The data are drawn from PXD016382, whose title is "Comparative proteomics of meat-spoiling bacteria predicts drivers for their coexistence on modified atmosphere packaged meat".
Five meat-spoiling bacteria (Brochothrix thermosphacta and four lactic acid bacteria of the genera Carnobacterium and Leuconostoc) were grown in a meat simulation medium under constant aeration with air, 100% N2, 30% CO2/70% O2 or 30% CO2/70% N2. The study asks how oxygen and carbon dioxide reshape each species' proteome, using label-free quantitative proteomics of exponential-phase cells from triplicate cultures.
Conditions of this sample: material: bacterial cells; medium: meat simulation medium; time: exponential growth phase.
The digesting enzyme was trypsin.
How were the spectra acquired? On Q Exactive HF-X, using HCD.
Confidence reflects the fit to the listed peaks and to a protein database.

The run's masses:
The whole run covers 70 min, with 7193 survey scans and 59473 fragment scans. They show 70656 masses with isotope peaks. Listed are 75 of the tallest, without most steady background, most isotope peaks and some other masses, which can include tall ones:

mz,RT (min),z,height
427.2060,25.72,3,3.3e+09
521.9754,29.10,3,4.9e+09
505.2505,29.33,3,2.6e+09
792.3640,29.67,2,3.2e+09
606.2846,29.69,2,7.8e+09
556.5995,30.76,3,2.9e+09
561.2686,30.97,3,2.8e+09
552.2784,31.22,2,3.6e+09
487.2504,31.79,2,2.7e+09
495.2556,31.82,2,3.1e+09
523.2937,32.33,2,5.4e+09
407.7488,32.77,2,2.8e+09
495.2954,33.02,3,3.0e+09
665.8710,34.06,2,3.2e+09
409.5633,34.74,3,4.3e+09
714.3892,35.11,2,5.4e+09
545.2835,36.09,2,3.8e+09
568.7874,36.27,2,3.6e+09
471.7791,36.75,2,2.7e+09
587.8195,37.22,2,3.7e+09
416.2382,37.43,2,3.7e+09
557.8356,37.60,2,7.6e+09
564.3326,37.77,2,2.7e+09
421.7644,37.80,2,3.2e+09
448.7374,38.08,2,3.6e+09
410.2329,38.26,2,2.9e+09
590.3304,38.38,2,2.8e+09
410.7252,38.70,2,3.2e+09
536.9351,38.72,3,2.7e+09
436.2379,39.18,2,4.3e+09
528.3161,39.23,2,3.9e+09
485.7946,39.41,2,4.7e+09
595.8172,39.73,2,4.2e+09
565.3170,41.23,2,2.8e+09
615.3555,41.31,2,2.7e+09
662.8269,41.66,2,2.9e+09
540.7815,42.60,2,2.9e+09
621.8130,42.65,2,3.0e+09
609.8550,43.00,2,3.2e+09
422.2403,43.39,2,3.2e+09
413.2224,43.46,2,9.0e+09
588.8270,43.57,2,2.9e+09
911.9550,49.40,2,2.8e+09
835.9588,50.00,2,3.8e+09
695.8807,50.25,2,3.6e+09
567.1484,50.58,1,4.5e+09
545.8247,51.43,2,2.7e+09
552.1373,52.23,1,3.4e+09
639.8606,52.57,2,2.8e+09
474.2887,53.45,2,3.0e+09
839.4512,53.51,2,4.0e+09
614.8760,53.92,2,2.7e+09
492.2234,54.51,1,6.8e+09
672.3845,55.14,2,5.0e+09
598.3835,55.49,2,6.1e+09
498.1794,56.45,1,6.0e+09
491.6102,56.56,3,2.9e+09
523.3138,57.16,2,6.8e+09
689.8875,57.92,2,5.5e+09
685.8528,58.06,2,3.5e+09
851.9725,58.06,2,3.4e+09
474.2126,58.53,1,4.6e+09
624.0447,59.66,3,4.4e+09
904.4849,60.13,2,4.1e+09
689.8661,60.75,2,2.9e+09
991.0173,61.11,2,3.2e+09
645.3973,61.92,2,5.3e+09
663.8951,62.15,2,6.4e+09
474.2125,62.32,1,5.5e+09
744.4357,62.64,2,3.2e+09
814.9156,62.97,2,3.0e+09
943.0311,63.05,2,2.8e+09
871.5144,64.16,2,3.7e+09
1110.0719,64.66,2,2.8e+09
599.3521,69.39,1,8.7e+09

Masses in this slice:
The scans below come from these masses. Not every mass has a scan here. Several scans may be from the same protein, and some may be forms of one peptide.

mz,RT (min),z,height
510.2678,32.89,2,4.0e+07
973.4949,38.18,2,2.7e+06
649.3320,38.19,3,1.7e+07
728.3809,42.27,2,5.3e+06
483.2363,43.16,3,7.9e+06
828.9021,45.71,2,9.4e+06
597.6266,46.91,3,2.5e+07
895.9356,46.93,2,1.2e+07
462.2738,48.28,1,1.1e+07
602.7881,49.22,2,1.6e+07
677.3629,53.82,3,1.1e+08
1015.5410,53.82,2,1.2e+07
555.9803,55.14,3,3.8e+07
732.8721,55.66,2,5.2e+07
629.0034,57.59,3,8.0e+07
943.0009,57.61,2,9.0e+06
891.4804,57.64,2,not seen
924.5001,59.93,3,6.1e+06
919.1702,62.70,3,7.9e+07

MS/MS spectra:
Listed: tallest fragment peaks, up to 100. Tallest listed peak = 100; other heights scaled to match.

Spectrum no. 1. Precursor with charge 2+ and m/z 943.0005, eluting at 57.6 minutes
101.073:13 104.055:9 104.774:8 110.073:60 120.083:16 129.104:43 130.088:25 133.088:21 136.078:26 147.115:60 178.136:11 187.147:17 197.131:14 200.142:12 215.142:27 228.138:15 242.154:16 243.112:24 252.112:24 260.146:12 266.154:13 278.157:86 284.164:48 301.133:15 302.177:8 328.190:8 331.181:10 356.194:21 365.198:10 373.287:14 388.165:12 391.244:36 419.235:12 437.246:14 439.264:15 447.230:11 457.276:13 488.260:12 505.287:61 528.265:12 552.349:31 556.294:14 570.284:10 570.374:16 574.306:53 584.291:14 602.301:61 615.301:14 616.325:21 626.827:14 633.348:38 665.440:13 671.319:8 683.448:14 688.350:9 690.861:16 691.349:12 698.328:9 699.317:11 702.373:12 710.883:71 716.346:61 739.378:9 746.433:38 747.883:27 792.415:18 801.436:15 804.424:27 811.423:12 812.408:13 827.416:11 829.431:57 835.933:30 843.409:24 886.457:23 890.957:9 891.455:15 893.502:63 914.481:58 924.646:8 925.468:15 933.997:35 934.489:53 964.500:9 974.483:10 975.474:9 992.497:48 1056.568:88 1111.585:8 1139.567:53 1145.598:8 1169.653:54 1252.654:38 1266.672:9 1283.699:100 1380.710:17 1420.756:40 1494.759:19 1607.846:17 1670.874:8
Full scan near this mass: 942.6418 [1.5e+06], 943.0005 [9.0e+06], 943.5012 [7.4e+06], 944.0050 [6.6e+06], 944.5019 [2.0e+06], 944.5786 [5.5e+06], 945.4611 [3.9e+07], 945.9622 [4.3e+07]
Top hit: LTSYHNLYFLQNLMK [99%]
Source protein: Queuine tRNA-ribosyltransferase (tgt, A0A2R8A231)
Annotation: Q immonium (101.073), M immonium (104.055), H immonium (110.073), F immonium (120.083), y_1-H2O (129.104), y_1-NH3 (130.088), Y immonium (136.078), y_1 (147.115), a_2 (187.147), b_2-H2O (197.131), internal NL-CO (200.142), b_2 (215.142), internal NL (228.138), internal LQ (242.154), internal QN (243.112), internal HN (252.112), y_2-H2O (260.146), y_2 (278.157), b_3-H2O (284.164), internal YH (301.133), b_3 (302.177), internal HNL (365.198), internal SYH (388.165), y_3 (391.244), b_4-H2O (447.230), y_4-NH3 (488.260), y_4 (505.287), internal YHNL (528.265), b_9++ (570.284), a_5 (574.306), b_5-H2O (584.291), b_5 (602.301), y_5-NH3 (616.325), b_10++ (626.827), y_5 (633.348), a_6 (688.350), b_11++ (690.861), b_6-H2O (698.328), b_6-NH3 (699.317), y_11-NH3++ (702.373), y_11++ (710.883), b_6 (716.346), y_6 (746.433), b_12++ (747.883), y_12++ (792.415), a_7 (801.436), b_13++ (804.424), b_7-H2O (811.423), b_7-NH3 (812.408), y_13-NH3++ (827.416), b_7 (829.431), y_13++ (835.933), y_14++ (886.457), y_7 (893.502), parent-H2O++ (933.997), parent-NH3++ (934.489), a_8 (964.500), b_8-H2O (974.483), b_8-NH3 (975.474), b_8 (992.497), y_8 (1056.568), b_9 (1139.567), y_9 (1169.653), b_10 (1252.654), y_10-NH3 (1266.672), y_10 (1283.699), b_11 (1380.710), y_11 (1420.756), b_12 (1494.759), b_13 (1607.846)

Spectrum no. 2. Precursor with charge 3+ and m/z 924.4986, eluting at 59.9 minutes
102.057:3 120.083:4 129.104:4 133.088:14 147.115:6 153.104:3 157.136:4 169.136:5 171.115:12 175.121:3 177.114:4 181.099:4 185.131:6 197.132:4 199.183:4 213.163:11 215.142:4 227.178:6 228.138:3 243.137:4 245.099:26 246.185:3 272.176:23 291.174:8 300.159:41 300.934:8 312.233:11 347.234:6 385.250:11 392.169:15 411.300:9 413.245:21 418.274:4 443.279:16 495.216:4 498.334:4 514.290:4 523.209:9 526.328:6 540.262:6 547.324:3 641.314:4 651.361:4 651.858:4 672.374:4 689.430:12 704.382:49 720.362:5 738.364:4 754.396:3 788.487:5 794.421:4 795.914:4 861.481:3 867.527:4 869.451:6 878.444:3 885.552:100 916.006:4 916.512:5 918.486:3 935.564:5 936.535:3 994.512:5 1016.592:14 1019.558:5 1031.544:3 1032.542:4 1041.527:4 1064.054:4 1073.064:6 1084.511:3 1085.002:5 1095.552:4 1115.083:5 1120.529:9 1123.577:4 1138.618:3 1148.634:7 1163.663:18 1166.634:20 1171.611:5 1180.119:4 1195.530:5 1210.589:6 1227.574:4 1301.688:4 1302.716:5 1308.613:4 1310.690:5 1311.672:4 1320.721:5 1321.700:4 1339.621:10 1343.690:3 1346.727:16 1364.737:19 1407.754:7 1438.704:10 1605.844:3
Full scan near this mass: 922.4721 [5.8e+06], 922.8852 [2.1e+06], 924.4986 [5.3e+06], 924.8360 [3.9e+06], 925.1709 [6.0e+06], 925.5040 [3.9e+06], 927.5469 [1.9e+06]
Top hit: LGEIITPHGTFPTPM[Oxidation]FMPVGTLATVK [99%]
Source protein: Queuine tRNA-ribosyltransferase (tgt, A0A2R8A231)
Annotation: E immonium (102.057), F immonium (120.083), y_1-H2O (129.104), y_1 (147.115), b_2-H2O (153.104), internal LA-CO (157.136), internal PV-CO (169.136), b_2 (171.115), internal LA (185.131), internal PV (197.132), internal II-CO (199.183), internal IT (215.142), internal II (227.178), internal EI (243.137), internal PM[Oxidation] (245.099), y_2 (246.185), b_3 (300.159), y_3 (347.234), a_4 (385.250), internal PM[Oxidation]F (392.169), b_4 (413.245), y_4 (418.274), y_9++ (443.279), a_5 (498.334), internal PM[Oxidation]FM (523.209), b_5 (526.328), internal PHGTF (540.262), y_7 (689.430), y_13++ (704.382), y_8 (788.487), y_15-H2O++ (794.421), b_15-H2O++ (795.914), b_8 (861.481), y_9-H2O (867.527), b_16-H2O++ (869.451), b_16++ (878.444), y_9 (885.552), parent-H2O+++ (918.486), y_10 (1016.592), b_10 (1019.558), y_20-H2O++ (1064.054), y_20++ (1073.064), y_21-NH3++ (1115.083), y_21++ (1123.577), b_11-H2O (1148.634), y_11 (1163.663), b_11 (1166.634), y_22-NH3++ (1171.611), y_22++ (1180.119), y_12 (1310.690), y_25-H2O++ (1320.721), b_13-H2O (1346.727), b_13 (1364.737), y_13 (1407.754), y_15 (1605.844)

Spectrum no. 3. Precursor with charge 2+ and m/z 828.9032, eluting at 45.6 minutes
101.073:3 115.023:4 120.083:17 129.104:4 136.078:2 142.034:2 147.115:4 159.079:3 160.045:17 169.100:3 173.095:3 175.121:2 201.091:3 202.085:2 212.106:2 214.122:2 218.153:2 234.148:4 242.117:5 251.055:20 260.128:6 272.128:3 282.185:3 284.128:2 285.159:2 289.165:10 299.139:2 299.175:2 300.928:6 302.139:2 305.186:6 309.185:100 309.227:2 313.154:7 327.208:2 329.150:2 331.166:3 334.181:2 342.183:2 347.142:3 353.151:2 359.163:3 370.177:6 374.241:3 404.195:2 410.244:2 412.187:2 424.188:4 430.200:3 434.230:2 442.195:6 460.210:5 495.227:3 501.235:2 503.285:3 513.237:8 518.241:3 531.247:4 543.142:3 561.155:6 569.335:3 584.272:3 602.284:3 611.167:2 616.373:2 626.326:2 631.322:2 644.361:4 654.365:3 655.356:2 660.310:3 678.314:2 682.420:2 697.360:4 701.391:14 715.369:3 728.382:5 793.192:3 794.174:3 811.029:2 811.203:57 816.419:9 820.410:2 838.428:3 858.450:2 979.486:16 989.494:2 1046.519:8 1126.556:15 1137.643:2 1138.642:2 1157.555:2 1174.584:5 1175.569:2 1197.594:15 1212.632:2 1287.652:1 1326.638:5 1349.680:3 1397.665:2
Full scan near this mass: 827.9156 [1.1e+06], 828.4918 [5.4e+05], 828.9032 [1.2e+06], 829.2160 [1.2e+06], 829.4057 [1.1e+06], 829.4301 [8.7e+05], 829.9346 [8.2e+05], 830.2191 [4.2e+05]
Top hit: TGTAEAFYDGPLEASK [99%]
Source protein: Penicillin-binding protein (CKN69_12300, A0A7Z8CXM4)
Annotation: F immonium (120.083), y_1-H2O (129.104), Y immonium (136.078), y_1 (147.115), b_2 (159.079), y_2 (234.148), b_3-H2O (242.117), b_3 (260.128), internal AEA (272.128), internal TAE-H2O (284.128), internal TAE (302.139), y_3 (305.186), b_4-H2O (313.154), b_4 (331.166), internal GTAE (359.163), y_4 (434.230), b_5-H2O (442.195), b_5 (460.210), b_6-H2O (513.237), b_6 (531.247), b_7-H2O (660.310), b_7 (678.314), y_7 (701.391), y_8 (816.419), y_9 (979.486), y_10 (1126.556), y_11 (1197.594), y_12 (1326.638), y_13 (1397.665)

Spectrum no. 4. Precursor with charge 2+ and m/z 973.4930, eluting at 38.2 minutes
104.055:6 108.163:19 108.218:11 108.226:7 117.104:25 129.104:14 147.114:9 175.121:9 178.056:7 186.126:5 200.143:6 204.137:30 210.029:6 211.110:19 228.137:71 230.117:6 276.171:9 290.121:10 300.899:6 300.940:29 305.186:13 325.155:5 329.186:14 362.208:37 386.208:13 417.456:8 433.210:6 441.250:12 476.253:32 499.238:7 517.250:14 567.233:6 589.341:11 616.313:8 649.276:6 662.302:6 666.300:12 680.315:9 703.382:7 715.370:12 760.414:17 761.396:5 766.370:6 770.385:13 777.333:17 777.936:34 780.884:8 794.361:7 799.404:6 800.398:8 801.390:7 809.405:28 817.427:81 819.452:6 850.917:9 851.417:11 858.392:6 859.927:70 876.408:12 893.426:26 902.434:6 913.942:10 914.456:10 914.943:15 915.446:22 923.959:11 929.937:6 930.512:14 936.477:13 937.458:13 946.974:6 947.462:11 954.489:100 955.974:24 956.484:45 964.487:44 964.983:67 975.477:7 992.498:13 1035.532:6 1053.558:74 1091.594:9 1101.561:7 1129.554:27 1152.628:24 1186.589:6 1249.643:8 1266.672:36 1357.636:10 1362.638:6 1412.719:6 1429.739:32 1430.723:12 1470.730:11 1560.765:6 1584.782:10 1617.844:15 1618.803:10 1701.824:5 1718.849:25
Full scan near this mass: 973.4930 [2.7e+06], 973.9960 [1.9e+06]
Top hit: VQTGMYNVVHGGNLNGTGK [99%]
Source protein: Penicillin-binding protein (CKN69_12300, A0A7Z8CXM4)
Annotation: M immonium (104.055), y_1-H2O (129.104), y_1 (147.114), y_2-H2O (186.126), a_2 (200.143), y_2 (204.137), b_2-NH3 (211.110), b_2 (228.137), internal QT (230.117), internal TGM (290.121), y_3 (305.186), b_3 (329.186), y_4 (362.208), b_4 (386.208), y_5 (476.253), b_5-H2O (499.238), b_5 (517.250), y_6 (589.341), b_6-H2O (662.302), b_6 (680.315), y_7 (703.382), y_14++ (715.370), a_7 (766.370), b_7-NH3 (777.333), b_7 (794.361), y_9-NH3 (800.398), y_16++ (809.405), y_9 (817.427), y_17-H2O++ (850.917), y_17-NH3++ (851.417), y_17++ (859.927), b_8-NH3 (876.408), b_8 (893.426), y_18-NH3++ (915.446), y_18++ (923.959), y_10-H2O (936.477), y_10-NH3 (937.458), y_10 (954.489), parent-H2O++ (964.487), parent-NH3++ (964.983), b_9-NH3 (975.477), b_9 (992.498), y_11 (1053.558), a_10 (1101.561), b_10 (1129.554), y_12 (1152.628), b_11 (1186.589), y_13-NH3 (1249.643), y_13 (1266.672), y_14-NH3 (1412.719), y_14 (1429.739), b_14 (1470.730), y_15 (1560.765), b_15 (1584.782), y_17-NH3 (1701.824), y_17 (1718.849)

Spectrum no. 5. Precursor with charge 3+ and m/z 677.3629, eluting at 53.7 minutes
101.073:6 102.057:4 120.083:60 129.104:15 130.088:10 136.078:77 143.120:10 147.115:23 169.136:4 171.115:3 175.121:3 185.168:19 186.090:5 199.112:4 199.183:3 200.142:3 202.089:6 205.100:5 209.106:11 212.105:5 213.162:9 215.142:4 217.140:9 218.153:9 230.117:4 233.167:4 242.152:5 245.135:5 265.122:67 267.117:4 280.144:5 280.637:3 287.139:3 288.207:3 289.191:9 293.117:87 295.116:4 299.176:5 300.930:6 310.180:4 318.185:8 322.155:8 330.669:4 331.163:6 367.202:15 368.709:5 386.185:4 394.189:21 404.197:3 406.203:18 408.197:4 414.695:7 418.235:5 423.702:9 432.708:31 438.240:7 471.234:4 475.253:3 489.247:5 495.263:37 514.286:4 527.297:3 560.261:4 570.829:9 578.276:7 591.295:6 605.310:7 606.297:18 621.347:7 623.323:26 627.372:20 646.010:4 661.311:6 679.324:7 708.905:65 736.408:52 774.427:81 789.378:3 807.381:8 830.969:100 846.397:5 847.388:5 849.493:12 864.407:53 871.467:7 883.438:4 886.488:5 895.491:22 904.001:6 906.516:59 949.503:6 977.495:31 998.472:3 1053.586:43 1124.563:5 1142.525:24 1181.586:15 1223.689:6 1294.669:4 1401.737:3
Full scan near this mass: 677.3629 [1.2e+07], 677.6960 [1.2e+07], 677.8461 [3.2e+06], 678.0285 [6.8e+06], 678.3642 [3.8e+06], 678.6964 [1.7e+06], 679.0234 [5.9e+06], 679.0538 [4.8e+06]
Top hit: AHANPSTQGLFGIIQGAGYK [99%]
Source protein: Queuine tRNA-ribosyltransferase (tgt, A0A2R8A231)
Annotation: Q immonium (101.073), F immonium (120.083), y_1-H2O (129.104), y_1-NH3 (130.088), Y immonium (136.078), internal GL-CO (143.120), y_1 (147.115), internal GL (171.115), internal AN (186.090), internal FG (205.100), b_2 (209.106), internal NP (212.105), internal TQ (230.117), internal IQ (242.152), b_3 (280.144), b_6-H2O++ (280.637), internal TQG (287.139), internal QGL (299.176), y_2 (310.180), internal GLF (318.185), b_7-H2O++ (331.163), y_3 (367.202), y_7++ (368.709), b_4 (394.189), b_8++ (404.197), b_9-H2O++ (423.702), b_9++ (432.708), y_4 (438.240), b_10++ (489.247), y_5 (495.263), y_10++ (527.297), b_6-H2O (560.261), b_6 (578.276), b_12++ (591.295), y_6-NH3 (606.297), y_6 (623.323), b_7-H2O (661.311), b_7 (679.324), y_7 (736.408), b_8-H2O (789.378), b_8 (807.381), b_9-H2O (846.397), b_9-NH3 (847.388), y_8 (849.493), b_9 (864.407), y_9 (906.516), a_10 (949.503), b_10 (977.495), y_10 (1053.586), b_11 (1124.563), b_12 (1181.586), y_12 (1223.689), b_13 (1294.669)

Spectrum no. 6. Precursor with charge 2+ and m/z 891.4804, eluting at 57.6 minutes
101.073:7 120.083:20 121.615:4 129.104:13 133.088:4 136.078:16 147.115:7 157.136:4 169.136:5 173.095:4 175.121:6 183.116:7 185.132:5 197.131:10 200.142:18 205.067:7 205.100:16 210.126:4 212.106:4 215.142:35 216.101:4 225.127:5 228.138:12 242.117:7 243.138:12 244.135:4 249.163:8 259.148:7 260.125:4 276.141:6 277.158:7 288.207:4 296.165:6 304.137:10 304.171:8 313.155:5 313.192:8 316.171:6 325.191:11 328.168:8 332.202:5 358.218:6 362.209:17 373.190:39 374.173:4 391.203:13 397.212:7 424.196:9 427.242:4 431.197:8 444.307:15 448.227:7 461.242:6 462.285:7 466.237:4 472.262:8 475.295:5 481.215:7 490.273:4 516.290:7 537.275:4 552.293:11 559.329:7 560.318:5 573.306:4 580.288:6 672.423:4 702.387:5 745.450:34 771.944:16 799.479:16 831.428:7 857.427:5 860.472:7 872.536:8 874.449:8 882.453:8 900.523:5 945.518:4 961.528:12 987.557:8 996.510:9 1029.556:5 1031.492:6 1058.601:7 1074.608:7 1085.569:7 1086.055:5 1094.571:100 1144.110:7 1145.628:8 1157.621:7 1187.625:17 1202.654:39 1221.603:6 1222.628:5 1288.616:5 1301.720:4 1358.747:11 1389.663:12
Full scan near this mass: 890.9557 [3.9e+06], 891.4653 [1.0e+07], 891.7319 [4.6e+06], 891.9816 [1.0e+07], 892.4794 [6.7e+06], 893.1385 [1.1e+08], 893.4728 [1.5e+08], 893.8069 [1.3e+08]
Top hit: YLM[Oxidation]GVGSADSLIDGVIR [90%]
Source protein: Queuine tRNA-ribosyltransferase (tgt, A0A2R8A231)
Annotation: Y immonium (136.078), y_1 (175.121), a_2 (249.163), b_2-H2O (259.148), b_2 (277.158), y_2 (288.207), b_3 (424.196), b_4 (481.215), b_5-CH4SO (516.290), a_5 (552.293), y_5 (559.329), b_6-CH4SO (573.306), b_5 (580.288), y_6 (672.423), y_8 (872.536), parent-H2O++ (882.453), y_9 (987.557), y_10 (1058.601), y_11 (1145.628), y_12 (1202.654), y_13 (1301.720), y_14 (1358.747)

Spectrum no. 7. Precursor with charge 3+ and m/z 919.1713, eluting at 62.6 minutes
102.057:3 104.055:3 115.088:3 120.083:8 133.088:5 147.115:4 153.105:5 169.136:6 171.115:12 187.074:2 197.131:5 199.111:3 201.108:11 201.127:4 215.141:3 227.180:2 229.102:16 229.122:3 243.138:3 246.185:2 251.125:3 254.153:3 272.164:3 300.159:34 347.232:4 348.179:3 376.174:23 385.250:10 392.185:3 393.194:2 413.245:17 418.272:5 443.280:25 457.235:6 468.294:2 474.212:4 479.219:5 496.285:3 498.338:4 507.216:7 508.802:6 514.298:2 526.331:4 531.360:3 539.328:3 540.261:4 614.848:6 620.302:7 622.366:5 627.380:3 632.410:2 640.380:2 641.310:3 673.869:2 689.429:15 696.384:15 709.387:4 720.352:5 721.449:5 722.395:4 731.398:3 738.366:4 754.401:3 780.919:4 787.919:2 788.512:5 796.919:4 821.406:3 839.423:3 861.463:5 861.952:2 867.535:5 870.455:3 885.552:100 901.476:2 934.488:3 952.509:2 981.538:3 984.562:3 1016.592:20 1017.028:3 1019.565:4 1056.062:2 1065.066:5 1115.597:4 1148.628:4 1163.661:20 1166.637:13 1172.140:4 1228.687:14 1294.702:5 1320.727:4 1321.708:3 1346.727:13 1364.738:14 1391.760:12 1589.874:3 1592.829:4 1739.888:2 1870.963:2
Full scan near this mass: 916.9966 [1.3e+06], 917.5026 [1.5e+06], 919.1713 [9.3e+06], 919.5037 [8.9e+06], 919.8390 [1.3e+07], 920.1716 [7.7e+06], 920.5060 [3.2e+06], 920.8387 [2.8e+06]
Compared with scan 2, this peptide measures about 15.98 Da lighter. Recurring here: scan 2's y_2, y_3, y_4, y_7, y_9, y_9++, y_10 and y_11. Moved by the same mass, divided by the ion's charge: that scan's b_16++ to 870.455, y_12 to 1294.702, y_13 to 1391.760, y_13++ to 696.384, y_15 to 1589.874.
Top hit: LGEIITPHGTFPTPMFMPVGTLATVK [99%]
Source protein: Queuine tRNA-ribosyltransferase (tgt, A0A2R8A231)
Annotation: E immonium (102.057), M immonium (104.055), F immonium (120.083), y_1 (147.115), b_2-H2O (153.105), internal PV-CO (169.136), b_2 (171.115), internal GE (187.074), internal PV (197.131), internal TP (199.111), internal PM-CO (201.108), y_4-NH3++ (201.127), internal IT (215.141), internal II (227.180), internal PM (229.102), internal EI (243.138), y_2 (246.185), internal PVG (254.153), a_3 (272.164), b_3 (300.159), y_3 (347.232), internal PMF (376.174), a_4 (385.250), internal TPHG (393.194), b_4 (413.245), y_4 (418.272), y_9++ (443.280), a_5 (498.338), internal PMFM (507.216), y_10++ (508.802), b_5 (526.331), y_5 (531.360), internal PVGTLA (539.328), internal PHGTF (540.261), b_6 (627.380), y_6 (632.410), b_13-H2O++ (673.869), y_7 (689.429), y_13++ (696.384), b_14-H2O++ (722.395), b_14++ (731.398), b_15-H2O++ (787.919), b_15++ (796.919), y_9-H2O (867.535), b_16++ (870.455), y_9 (885.552), y_10 (1016.592), b_10 (1019.565), y_20-H2O++ (1056.062), y_20++ (1065.066), y_21++ (1115.597), b_11-H2O (1148.628), y_11 (1163.661), b_11 (1166.637), y_22++ (1172.140), y_12 (1294.702), y_25++ (1321.708), b_13-H2O (1346.727), b_13 (1364.738), y_13 (1391.760), y_15 (1589.874), b_15 (1592.829), b_17 (1870.963)

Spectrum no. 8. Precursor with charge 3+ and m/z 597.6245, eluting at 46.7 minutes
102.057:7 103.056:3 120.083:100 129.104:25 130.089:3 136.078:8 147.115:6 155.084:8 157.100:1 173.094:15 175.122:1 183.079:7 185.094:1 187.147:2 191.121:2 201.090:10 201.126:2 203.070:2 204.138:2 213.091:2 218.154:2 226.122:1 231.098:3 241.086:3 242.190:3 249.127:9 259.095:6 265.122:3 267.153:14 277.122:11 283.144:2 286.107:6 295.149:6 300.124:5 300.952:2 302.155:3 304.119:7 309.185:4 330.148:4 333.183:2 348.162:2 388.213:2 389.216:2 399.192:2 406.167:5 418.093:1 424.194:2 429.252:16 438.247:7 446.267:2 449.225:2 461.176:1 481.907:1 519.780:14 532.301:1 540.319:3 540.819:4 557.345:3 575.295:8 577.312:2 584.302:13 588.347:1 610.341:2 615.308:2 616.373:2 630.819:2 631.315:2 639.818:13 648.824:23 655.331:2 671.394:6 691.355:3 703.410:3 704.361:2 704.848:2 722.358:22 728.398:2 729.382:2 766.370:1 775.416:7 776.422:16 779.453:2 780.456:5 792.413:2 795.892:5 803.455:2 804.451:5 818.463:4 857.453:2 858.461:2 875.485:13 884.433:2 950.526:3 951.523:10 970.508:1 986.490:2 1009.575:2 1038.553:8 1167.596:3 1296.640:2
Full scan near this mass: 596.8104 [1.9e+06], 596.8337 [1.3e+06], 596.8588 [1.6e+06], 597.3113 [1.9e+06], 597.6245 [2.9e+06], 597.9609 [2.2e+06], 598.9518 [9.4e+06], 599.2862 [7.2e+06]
Top hit: EAFFEEYGFNKPNAK [99%]
Source protein: Queuine tRNA-ribosyltransferase (tgt, A0A2R8A231)
Annotation: a_1 (102.057), F immonium (120.083), y_1-H2O (129.104), y_1-NH3 (130.089), Y immonium (136.078), y_1 (147.115), a_2 (173.094), b_2-H2O (183.079), b_2 (201.090), y_2-NH3 (201.126), y_2 (218.154), internal EE-H2O (241.086), internal FE-CO (249.127), internal EE (259.095), internal FF-CO (267.153), internal FE (277.122), internal PNA (283.144), internal FF (295.149), b_3-H2O (330.148), b_3 (348.162), internal FEE (406.167), internal FFE (424.194), y_4 (429.252), y_8++ (438.247), y_12+++ (481.907), y_9++ (519.780), y_5-NH3 (540.319), y_5 (557.345), y_10-H2O++ (575.295), y_10++ (584.302), y_11-H2O++ (639.818), y_11++ (648.824), y_6 (671.394), y_12++ (722.358), y_13++ (795.892), y_7 (818.463), y_8-NH3 (858.461), y_8 (875.485), y_9 (1038.553), y_10 (1167.596), y_11 (1296.640)

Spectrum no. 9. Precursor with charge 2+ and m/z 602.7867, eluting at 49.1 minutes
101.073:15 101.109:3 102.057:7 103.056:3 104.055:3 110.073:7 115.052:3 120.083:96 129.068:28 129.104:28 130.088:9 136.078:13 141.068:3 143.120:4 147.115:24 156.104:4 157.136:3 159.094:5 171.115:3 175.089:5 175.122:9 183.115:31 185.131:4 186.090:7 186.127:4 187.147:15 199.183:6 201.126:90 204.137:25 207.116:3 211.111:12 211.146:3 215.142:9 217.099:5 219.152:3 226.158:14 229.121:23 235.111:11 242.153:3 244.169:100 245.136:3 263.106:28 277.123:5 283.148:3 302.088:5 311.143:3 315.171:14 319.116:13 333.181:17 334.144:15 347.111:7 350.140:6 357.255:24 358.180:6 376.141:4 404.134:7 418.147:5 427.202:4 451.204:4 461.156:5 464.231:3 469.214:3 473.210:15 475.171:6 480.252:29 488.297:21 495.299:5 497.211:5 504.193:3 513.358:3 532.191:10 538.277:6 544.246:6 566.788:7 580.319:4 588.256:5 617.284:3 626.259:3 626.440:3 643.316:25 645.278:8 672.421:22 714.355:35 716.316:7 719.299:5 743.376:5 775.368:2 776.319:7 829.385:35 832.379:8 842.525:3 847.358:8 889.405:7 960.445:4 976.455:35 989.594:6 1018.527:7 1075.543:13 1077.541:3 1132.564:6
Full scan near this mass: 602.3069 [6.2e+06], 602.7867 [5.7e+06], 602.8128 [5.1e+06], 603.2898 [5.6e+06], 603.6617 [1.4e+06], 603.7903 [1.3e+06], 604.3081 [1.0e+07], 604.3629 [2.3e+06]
Top hit: EVFDAYFEGK [99%]
Source protein: Penicillin-binding protein (CKN69_12300, A0A7Z8CXM4)
Annotation: K immonium (101.109), a_1 (102.057), F immonium (120.083), y_1-H2O (129.104), y_1-NH3 (130.088), Y immonium (136.078), y_1 (147.115), y_2-H2O (186.127), a_2 (201.126), y_2 (204.137), internal AY-CO (207.116), b_2-H2O (211.111), b_2 (229.121), internal AY (235.111), internal FD (263.106), internal FE (277.123), internal YF-CO (283.148), internal YF (311.143), y_3-H2O (315.171), y_3 (333.181), internal FDA (334.144), internal DAY (350.140), b_3-H2O (358.180), b_4-H2O (473.210), y_4 (480.252), internal FDAY (497.211), b_5-H2O (544.246), y_5 (643.316), y_6 (714.355), y_7 (829.385), y_8 (976.455)

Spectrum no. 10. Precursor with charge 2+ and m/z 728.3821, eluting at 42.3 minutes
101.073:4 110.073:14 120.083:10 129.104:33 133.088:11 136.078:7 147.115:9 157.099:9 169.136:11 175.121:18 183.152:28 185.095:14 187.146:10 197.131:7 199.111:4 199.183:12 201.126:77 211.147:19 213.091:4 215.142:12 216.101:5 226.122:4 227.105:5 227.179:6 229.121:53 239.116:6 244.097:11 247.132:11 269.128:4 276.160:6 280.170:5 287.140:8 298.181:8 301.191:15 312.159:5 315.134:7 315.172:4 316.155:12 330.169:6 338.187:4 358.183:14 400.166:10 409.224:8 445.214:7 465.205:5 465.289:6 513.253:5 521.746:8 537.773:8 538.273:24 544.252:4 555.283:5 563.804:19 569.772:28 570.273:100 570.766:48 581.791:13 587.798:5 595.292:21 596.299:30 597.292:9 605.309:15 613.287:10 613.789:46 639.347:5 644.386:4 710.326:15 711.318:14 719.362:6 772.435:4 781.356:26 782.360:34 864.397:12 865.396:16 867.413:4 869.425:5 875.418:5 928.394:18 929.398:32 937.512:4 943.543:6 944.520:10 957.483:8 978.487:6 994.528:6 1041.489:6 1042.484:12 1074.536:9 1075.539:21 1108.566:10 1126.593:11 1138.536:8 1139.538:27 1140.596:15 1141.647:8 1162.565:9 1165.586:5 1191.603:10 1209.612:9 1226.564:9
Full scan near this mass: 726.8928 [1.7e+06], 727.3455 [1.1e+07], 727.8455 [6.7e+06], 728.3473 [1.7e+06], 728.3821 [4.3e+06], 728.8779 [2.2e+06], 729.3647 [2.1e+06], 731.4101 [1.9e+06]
Top hit: no reliable match

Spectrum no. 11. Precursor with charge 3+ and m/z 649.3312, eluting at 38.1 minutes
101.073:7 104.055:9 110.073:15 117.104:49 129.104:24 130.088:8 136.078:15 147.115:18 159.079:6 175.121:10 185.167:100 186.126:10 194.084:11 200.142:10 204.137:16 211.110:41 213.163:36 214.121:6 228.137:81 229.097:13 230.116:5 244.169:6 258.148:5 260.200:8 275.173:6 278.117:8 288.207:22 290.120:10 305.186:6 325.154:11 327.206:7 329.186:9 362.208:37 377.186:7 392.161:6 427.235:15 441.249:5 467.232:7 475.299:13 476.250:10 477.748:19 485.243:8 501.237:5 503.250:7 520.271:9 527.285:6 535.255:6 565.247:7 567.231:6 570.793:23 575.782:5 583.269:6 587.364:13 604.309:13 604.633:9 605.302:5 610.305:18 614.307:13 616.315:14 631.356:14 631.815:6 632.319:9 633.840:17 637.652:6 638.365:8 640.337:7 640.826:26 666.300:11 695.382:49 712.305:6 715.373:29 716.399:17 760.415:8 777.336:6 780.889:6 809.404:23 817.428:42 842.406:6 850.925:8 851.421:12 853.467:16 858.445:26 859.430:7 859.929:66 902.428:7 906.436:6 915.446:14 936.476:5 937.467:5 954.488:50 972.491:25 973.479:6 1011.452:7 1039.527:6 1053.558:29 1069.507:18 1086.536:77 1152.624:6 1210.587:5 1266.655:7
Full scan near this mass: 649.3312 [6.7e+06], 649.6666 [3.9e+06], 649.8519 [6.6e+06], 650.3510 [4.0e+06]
The same neutral mass as scan 4, at another charge and at about the same time. Recurring here: that scan's y_5, y_9, y_10, y_11, y_12, y_14++, y_16++ and y_17++.
Top hit: VQTGMYNVVHGGNLNGTGK [99%]
Source protein: Penicillin-binding protein (CKN69_12300, A0A7Z8CXM4)
Annotation: Q immonium (101.073), M immonium (104.055), H immonium (110.073), y_1-H2O (129.104), y_1-NH3 (130.088), Y immonium (136.078), y_1 (147.115), y_2-H2O (186.126), a_2 (200.142), y_2 (204.137), b_2-NH3 (211.110), b_2 (228.137), internal GGN (229.097), y_5-NH3++ (230.116), internal TGM (290.120), y_3 (305.186), b_3 (329.186), y_4 (362.208), internal YNV (377.186), y_5 (476.250), y_10++ (477.748), y_11++ (527.285), y_13++ (633.840), y_14++ (715.373), b_7-NH3 (777.336), y_15++ (780.889), y_16++ (809.404), y_9 (817.428), y_17-H2O++ (850.925), y_17-NH3++ (851.421), y_17++ (859.929), y_18-NH3++ (915.446), y_10-H2O (936.476), y_10-NH3 (937.467), y_10 (954.488), y_11 (1053.558), y_12 (1152.624)

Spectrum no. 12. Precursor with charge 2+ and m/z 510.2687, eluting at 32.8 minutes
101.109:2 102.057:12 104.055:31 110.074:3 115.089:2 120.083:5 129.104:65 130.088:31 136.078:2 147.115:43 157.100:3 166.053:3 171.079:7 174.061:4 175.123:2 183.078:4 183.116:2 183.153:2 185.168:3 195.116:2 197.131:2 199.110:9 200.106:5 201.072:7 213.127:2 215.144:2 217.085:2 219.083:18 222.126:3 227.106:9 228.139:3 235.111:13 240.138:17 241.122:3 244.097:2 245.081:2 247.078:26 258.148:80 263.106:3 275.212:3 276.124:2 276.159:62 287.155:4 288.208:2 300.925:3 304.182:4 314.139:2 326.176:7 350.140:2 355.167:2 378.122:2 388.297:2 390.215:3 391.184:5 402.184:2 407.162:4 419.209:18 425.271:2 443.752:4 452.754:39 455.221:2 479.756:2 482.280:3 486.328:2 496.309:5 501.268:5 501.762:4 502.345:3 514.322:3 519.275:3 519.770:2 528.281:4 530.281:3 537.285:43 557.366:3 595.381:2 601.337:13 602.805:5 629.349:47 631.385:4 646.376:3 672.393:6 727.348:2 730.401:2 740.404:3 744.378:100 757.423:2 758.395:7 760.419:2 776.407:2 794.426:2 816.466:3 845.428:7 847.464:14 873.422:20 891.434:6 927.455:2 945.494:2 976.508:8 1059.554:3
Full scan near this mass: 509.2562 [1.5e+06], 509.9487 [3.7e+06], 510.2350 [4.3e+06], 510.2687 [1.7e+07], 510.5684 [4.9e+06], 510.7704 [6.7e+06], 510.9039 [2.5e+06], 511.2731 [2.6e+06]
Top hit: DFRPIDEK [50%]; alternatively DFRPLDEK [50%]
Leucine and isoleucine cannot be told apart here.
Source protein: Queuine tRNA-ribosyltransferase (tgt, A0A2R8A231)
Annotation for the leading candidate: K immonium (101.109), E immonium (102.057), F immonium (120.083), y_1-H2O (129.104), y_1-NH3 (130.088), y_1 (147.115), internal DE-CO (217.085), a_2 (235.111), internal DE (245.081), y_2-H2O (258.148), b_2 (263.106), y_2 (276.159), internal FR (304.182), internal PID (326.176), y_3 (391.184), b_3-NH3 (402.184), b_3 (419.209), y_7-H2O++ (443.752), y_7++ (452.754), internal PIDE (455.221), internal RPID (482.280), parent-H2O++ (501.268), internal FRPI (514.322), b_5 (629.349), b_6-NH3 (727.348), y_6-NH3 (740.404), b_6 (744.378), y_6 (757.423), a_7 (845.428), b_7 (873.422)

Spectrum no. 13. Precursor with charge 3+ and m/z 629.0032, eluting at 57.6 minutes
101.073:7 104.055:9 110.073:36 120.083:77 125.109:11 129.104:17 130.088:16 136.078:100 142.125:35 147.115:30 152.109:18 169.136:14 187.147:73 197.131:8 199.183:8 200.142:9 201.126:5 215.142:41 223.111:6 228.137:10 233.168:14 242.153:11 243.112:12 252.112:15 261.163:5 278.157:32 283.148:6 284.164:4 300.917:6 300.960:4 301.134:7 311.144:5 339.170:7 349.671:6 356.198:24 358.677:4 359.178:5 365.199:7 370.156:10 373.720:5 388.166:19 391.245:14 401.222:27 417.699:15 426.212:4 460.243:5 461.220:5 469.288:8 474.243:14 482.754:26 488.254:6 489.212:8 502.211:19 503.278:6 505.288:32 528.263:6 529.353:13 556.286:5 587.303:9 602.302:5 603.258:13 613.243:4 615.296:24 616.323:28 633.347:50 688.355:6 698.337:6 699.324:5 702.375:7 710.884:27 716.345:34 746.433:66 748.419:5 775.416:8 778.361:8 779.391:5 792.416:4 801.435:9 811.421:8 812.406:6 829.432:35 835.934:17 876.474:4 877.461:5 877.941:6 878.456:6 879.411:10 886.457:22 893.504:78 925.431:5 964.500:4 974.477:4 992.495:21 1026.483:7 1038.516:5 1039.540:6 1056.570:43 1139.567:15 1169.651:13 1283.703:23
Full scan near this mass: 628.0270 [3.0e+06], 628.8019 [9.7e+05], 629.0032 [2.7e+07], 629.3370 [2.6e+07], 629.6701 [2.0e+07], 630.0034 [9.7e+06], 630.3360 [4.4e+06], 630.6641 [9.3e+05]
The same neutral mass as scan 1, at another charge and at about the same time. Shared peaks include that scan's y_7, y_8, y_9, y_10, y_11++, y_12++, y_13++ and y_14++.
Top hit: LTSYHNLYFLQNLMK [99%]
Source protein: Queuine tRNA-ribosyltransferase (tgt, A0A2R8A231)
Annotation: Q immonium (101.073), M immonium (104.055), H immonium (110.073), F immonium (120.083), y_1-H2O (129.104), y_1-NH3 (130.088), Y immonium (136.078), y_1 (147.115), a_2 (187.147), b_2-H2O (197.131), internal NL-CO (200.142), b_2 (215.142), internal NL (228.137), internal FL-CO (233.168), internal LQ (242.153), internal QN (243.112), internal HN (252.112), internal FL (261.163), y_2 (278.157), internal YF-CO (283.148), b_3-H2O (284.164), internal YH (301.134), internal YF (311.144), b_6-H2O++ (349.671), internal LQN (356.198), b_6++ (358.677), internal NLM (359.178), internal HNL (365.199), internal SYH-H2O (370.156), y_6++ (373.720), internal SYH (388.166), y_3 (391.245), internal SYHN (502.211), y_4 (505.288), internal YHNL (528.263), b_5 (602.302), y_5-NH3 (616.323), y_5 (633.347), a_6 (688.355), b_6-H2O (698.337), b_6-NH3 (699.324), y_11-NH3++ (702.375), y_11++ (710.884), b_6 (716.345), y_6 (746.433), y_12++ (792.416), a_7 (801.435), b_7-H2O (811.421), b_7-NH3 (812.406), b_7 (829.432), y_13++ (835.934), y_7-NH3 (876.474), y_14-NH3++ (877.941), y_14++ (886.457), y_7 (893.504), a_8 (964.500), b_8 (992.495), y_8-NH3 (1039.540), y_8 (1056.570), b_9 (1139.567), y_9 (1169.651), y_10 (1283.703)

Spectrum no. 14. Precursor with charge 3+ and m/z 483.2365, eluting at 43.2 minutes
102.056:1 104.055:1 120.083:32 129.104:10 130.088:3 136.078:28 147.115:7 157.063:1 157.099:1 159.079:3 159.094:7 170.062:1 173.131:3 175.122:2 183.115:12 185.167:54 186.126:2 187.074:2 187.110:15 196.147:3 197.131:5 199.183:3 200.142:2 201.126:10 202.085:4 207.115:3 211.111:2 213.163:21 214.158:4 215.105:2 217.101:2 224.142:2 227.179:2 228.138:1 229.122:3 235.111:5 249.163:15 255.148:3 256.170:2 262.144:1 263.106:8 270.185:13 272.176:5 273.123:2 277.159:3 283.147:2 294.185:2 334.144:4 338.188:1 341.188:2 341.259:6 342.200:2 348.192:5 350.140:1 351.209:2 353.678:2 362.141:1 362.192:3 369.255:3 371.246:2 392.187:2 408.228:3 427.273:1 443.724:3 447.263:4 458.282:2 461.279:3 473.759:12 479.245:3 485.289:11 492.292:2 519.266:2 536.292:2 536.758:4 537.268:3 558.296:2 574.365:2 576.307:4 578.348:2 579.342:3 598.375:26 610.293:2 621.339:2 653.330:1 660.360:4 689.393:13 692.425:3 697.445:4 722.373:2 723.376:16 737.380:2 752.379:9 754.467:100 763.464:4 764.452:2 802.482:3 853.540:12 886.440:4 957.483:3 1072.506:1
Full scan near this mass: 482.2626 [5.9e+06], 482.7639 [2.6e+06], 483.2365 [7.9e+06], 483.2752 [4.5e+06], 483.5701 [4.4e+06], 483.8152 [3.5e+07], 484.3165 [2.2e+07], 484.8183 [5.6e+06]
Compared with scan 9, this peptide measures about 243.13 Da heavier. The peaks in common include that scan's b_2 and y_1. Moved by the same mass: that scan's y_2 to 447.263 (y_4 here), y_3 to 576.307 (y_5 here), y_4 to 723.376 (y_6 here), y_5 to 886.440 (y_7 here), y_6 to 957.483 (y_8 here).
Top hit: EVFDAYFEGKDK [99%]
Source protein: Penicillin-binding protein (CKN69_12300, A0A7Z8CXM4)
Annotation: a_1 (102.056), F immonium (120.083), y_1-H2O (129.104), y_1-NH3 (130.088), Y immonium (136.078), y_1 (147.115), y_3-NH3++ (187.110), a_2 (201.126), b_2-H2O (211.111), b_2 (229.122), y_2 (262.144), internal FDA (334.144), a_3 (348.192), internal DAY (350.140), y_6-NH3++ (353.678), y_6++ (362.192), y_7++ (443.724), y_4 (447.263), y_8++ (479.245), y_9++ (536.758), y_5-H2O (558.296), y_5 (576.307), y_10++ (610.293), y_6 (723.376), y_7 (886.440), y_8 (957.483), y_9 (1072.506)
Apparently also in the isolation window: IVGVINVPR (2+, m/z 483.82): y_1 (175.122), b_2 (213.163), b_3 (270.185), y_2 (272.176), b_4 (369.255), y_3 (371.246), y_4 (485.289), y_5 (598.375), y_6 (697.445), y_7 (754.467), y_8 (853.540)

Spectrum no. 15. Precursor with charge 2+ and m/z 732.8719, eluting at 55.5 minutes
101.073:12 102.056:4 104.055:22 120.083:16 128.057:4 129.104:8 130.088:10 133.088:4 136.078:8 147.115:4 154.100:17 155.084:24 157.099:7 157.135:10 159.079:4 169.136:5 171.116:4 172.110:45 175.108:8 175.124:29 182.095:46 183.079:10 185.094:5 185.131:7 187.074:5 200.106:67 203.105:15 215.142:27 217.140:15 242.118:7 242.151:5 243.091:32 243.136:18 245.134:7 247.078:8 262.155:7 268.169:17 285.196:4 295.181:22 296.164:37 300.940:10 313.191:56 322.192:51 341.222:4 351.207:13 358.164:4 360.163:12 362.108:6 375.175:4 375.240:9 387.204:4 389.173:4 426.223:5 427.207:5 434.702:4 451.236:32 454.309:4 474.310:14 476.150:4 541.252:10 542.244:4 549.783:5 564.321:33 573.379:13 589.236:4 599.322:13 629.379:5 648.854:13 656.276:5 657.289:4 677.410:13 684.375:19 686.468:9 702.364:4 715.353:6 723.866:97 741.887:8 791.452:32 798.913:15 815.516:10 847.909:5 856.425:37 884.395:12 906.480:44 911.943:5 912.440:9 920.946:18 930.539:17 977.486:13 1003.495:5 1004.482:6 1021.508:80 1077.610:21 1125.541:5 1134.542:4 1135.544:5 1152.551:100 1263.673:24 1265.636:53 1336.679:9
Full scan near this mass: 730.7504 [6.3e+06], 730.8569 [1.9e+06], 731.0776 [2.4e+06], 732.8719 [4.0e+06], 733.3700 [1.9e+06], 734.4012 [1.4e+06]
Top hit: QAIMDDNLLEFR [99%]
Source protein: Queuine tRNA-ribosyltransferase (tgt, A0A2R8A231)
Annotation: a_1 (101.073), E immonium (102.056), M immonium (104.055), F immonium (120.083), internal AI-CO (157.135), a_2 (172.110), y_1 (175.124), b_2-H2O (182.095), b_2-NH3 (183.079), internal AI (185.131), b_2 (200.106), internal LE-CO (215.142), internal IM-CO (217.140), internal LE (243.136), internal IM (245.134), internal MD (247.078), a_3 (285.196), b_3-H2O (295.181), b_3-NH3 (296.164), b_3 (313.191), y_2 (322.192), internal NLL (341.222), internal IMD (360.163), internal MDD (362.108), b_4-H2O (426.223), b_4-NH3 (427.207), y_3 (451.236), internal MDDN (476.150), b_5-H2O (541.252), y_4 (564.321), b_6-H2O (656.276), y_5 (677.410), parent-H2O++ (723.866), y_6 (791.452), b_8-NH3 (884.395), y_7 (906.480), y_8-H2O (1003.495), y_8-NH3 (1004.482), y_8 (1021.508), b_10-H2O (1125.541), y_9-H2O (1134.542), y_9-H2O isotope (1135.544), y_9 (1152.551), y_10 (1265.636), y_11 (1336.679)
Apparently also in the isolation window: TTGEFDELVVLSR (2+, m/z 733.39): b_2 (203.105), y_2 (262.155), y_3 (375.240), b_4 (389.173), y_4 (474.310), y_5 (573.379), y_6 (686.468), y_8 (930.539), y_9 (1077.610), y_11 (1263.673)

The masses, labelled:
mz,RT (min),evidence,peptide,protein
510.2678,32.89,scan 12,DFRPIDEK (I or L uncertain),tgt
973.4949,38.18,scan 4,VQTGMYNVVHGGNLNGTGK,Penicillin-binding protein (A0A7Z8CXM4)
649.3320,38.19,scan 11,VQTGMYNVVHGGNLNGTGK,Penicillin-binding protein (A0A7Z8CXM4)
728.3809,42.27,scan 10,unassigned,-
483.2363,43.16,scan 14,EVFDAYFEGKDK,Penicillin-binding protein (A0A7Z8CXM4)
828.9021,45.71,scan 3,TGTAEAFYDGPLEASK,Penicillin-binding protein (A0A7Z8CXM4)
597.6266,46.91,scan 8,EAFFEEYGFNKPNAK,tgt
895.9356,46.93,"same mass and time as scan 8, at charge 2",EAFFEEYGFNKPNAK,tgt
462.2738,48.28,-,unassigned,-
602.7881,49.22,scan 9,EVFDAYFEGK,Penicillin-binding protein (A0A7Z8CXM4)
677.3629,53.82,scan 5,AHANPSTQGLFGIIQGAGYK,tgt
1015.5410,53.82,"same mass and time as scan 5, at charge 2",AHANPSTQGLFGIIQGAGYK,tgt
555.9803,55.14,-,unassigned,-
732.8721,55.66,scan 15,QAIMDDNLLEFR,tgt
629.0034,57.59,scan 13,LTSYHNLYFLQNLMK,tgt
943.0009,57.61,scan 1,LTSYHNLYFLQNLMK,tgt
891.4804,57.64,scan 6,YLM[Oxidation]GVGSADSLIDGVIR,tgt
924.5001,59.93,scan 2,LGEIITPHGTFPTPM[Oxidation]FMPVGTLATVK,tgt
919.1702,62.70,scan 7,LGEIITPHGTFPTPMFMPVGTLATVK,tgt

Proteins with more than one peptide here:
- Scans 1, 2, 5, 6, 7, 8, 12, 13 and 15: 7 peptides of Queuine tRNA-ribosyltransferase (tgt, A0A2R8A231). These scans cover residues 21-46, 179-198, 248-264, 300-307, 335-349 and 353-379 of its 381 residues.
- Scans 3, 4, 9, 11 and 14: 4 peptides of Penicillin-binding protein (CKN69_12300, A0A7Z8CXM4). These scans cover residues 575-593, 606-621 and 665-676 of its 676 residues.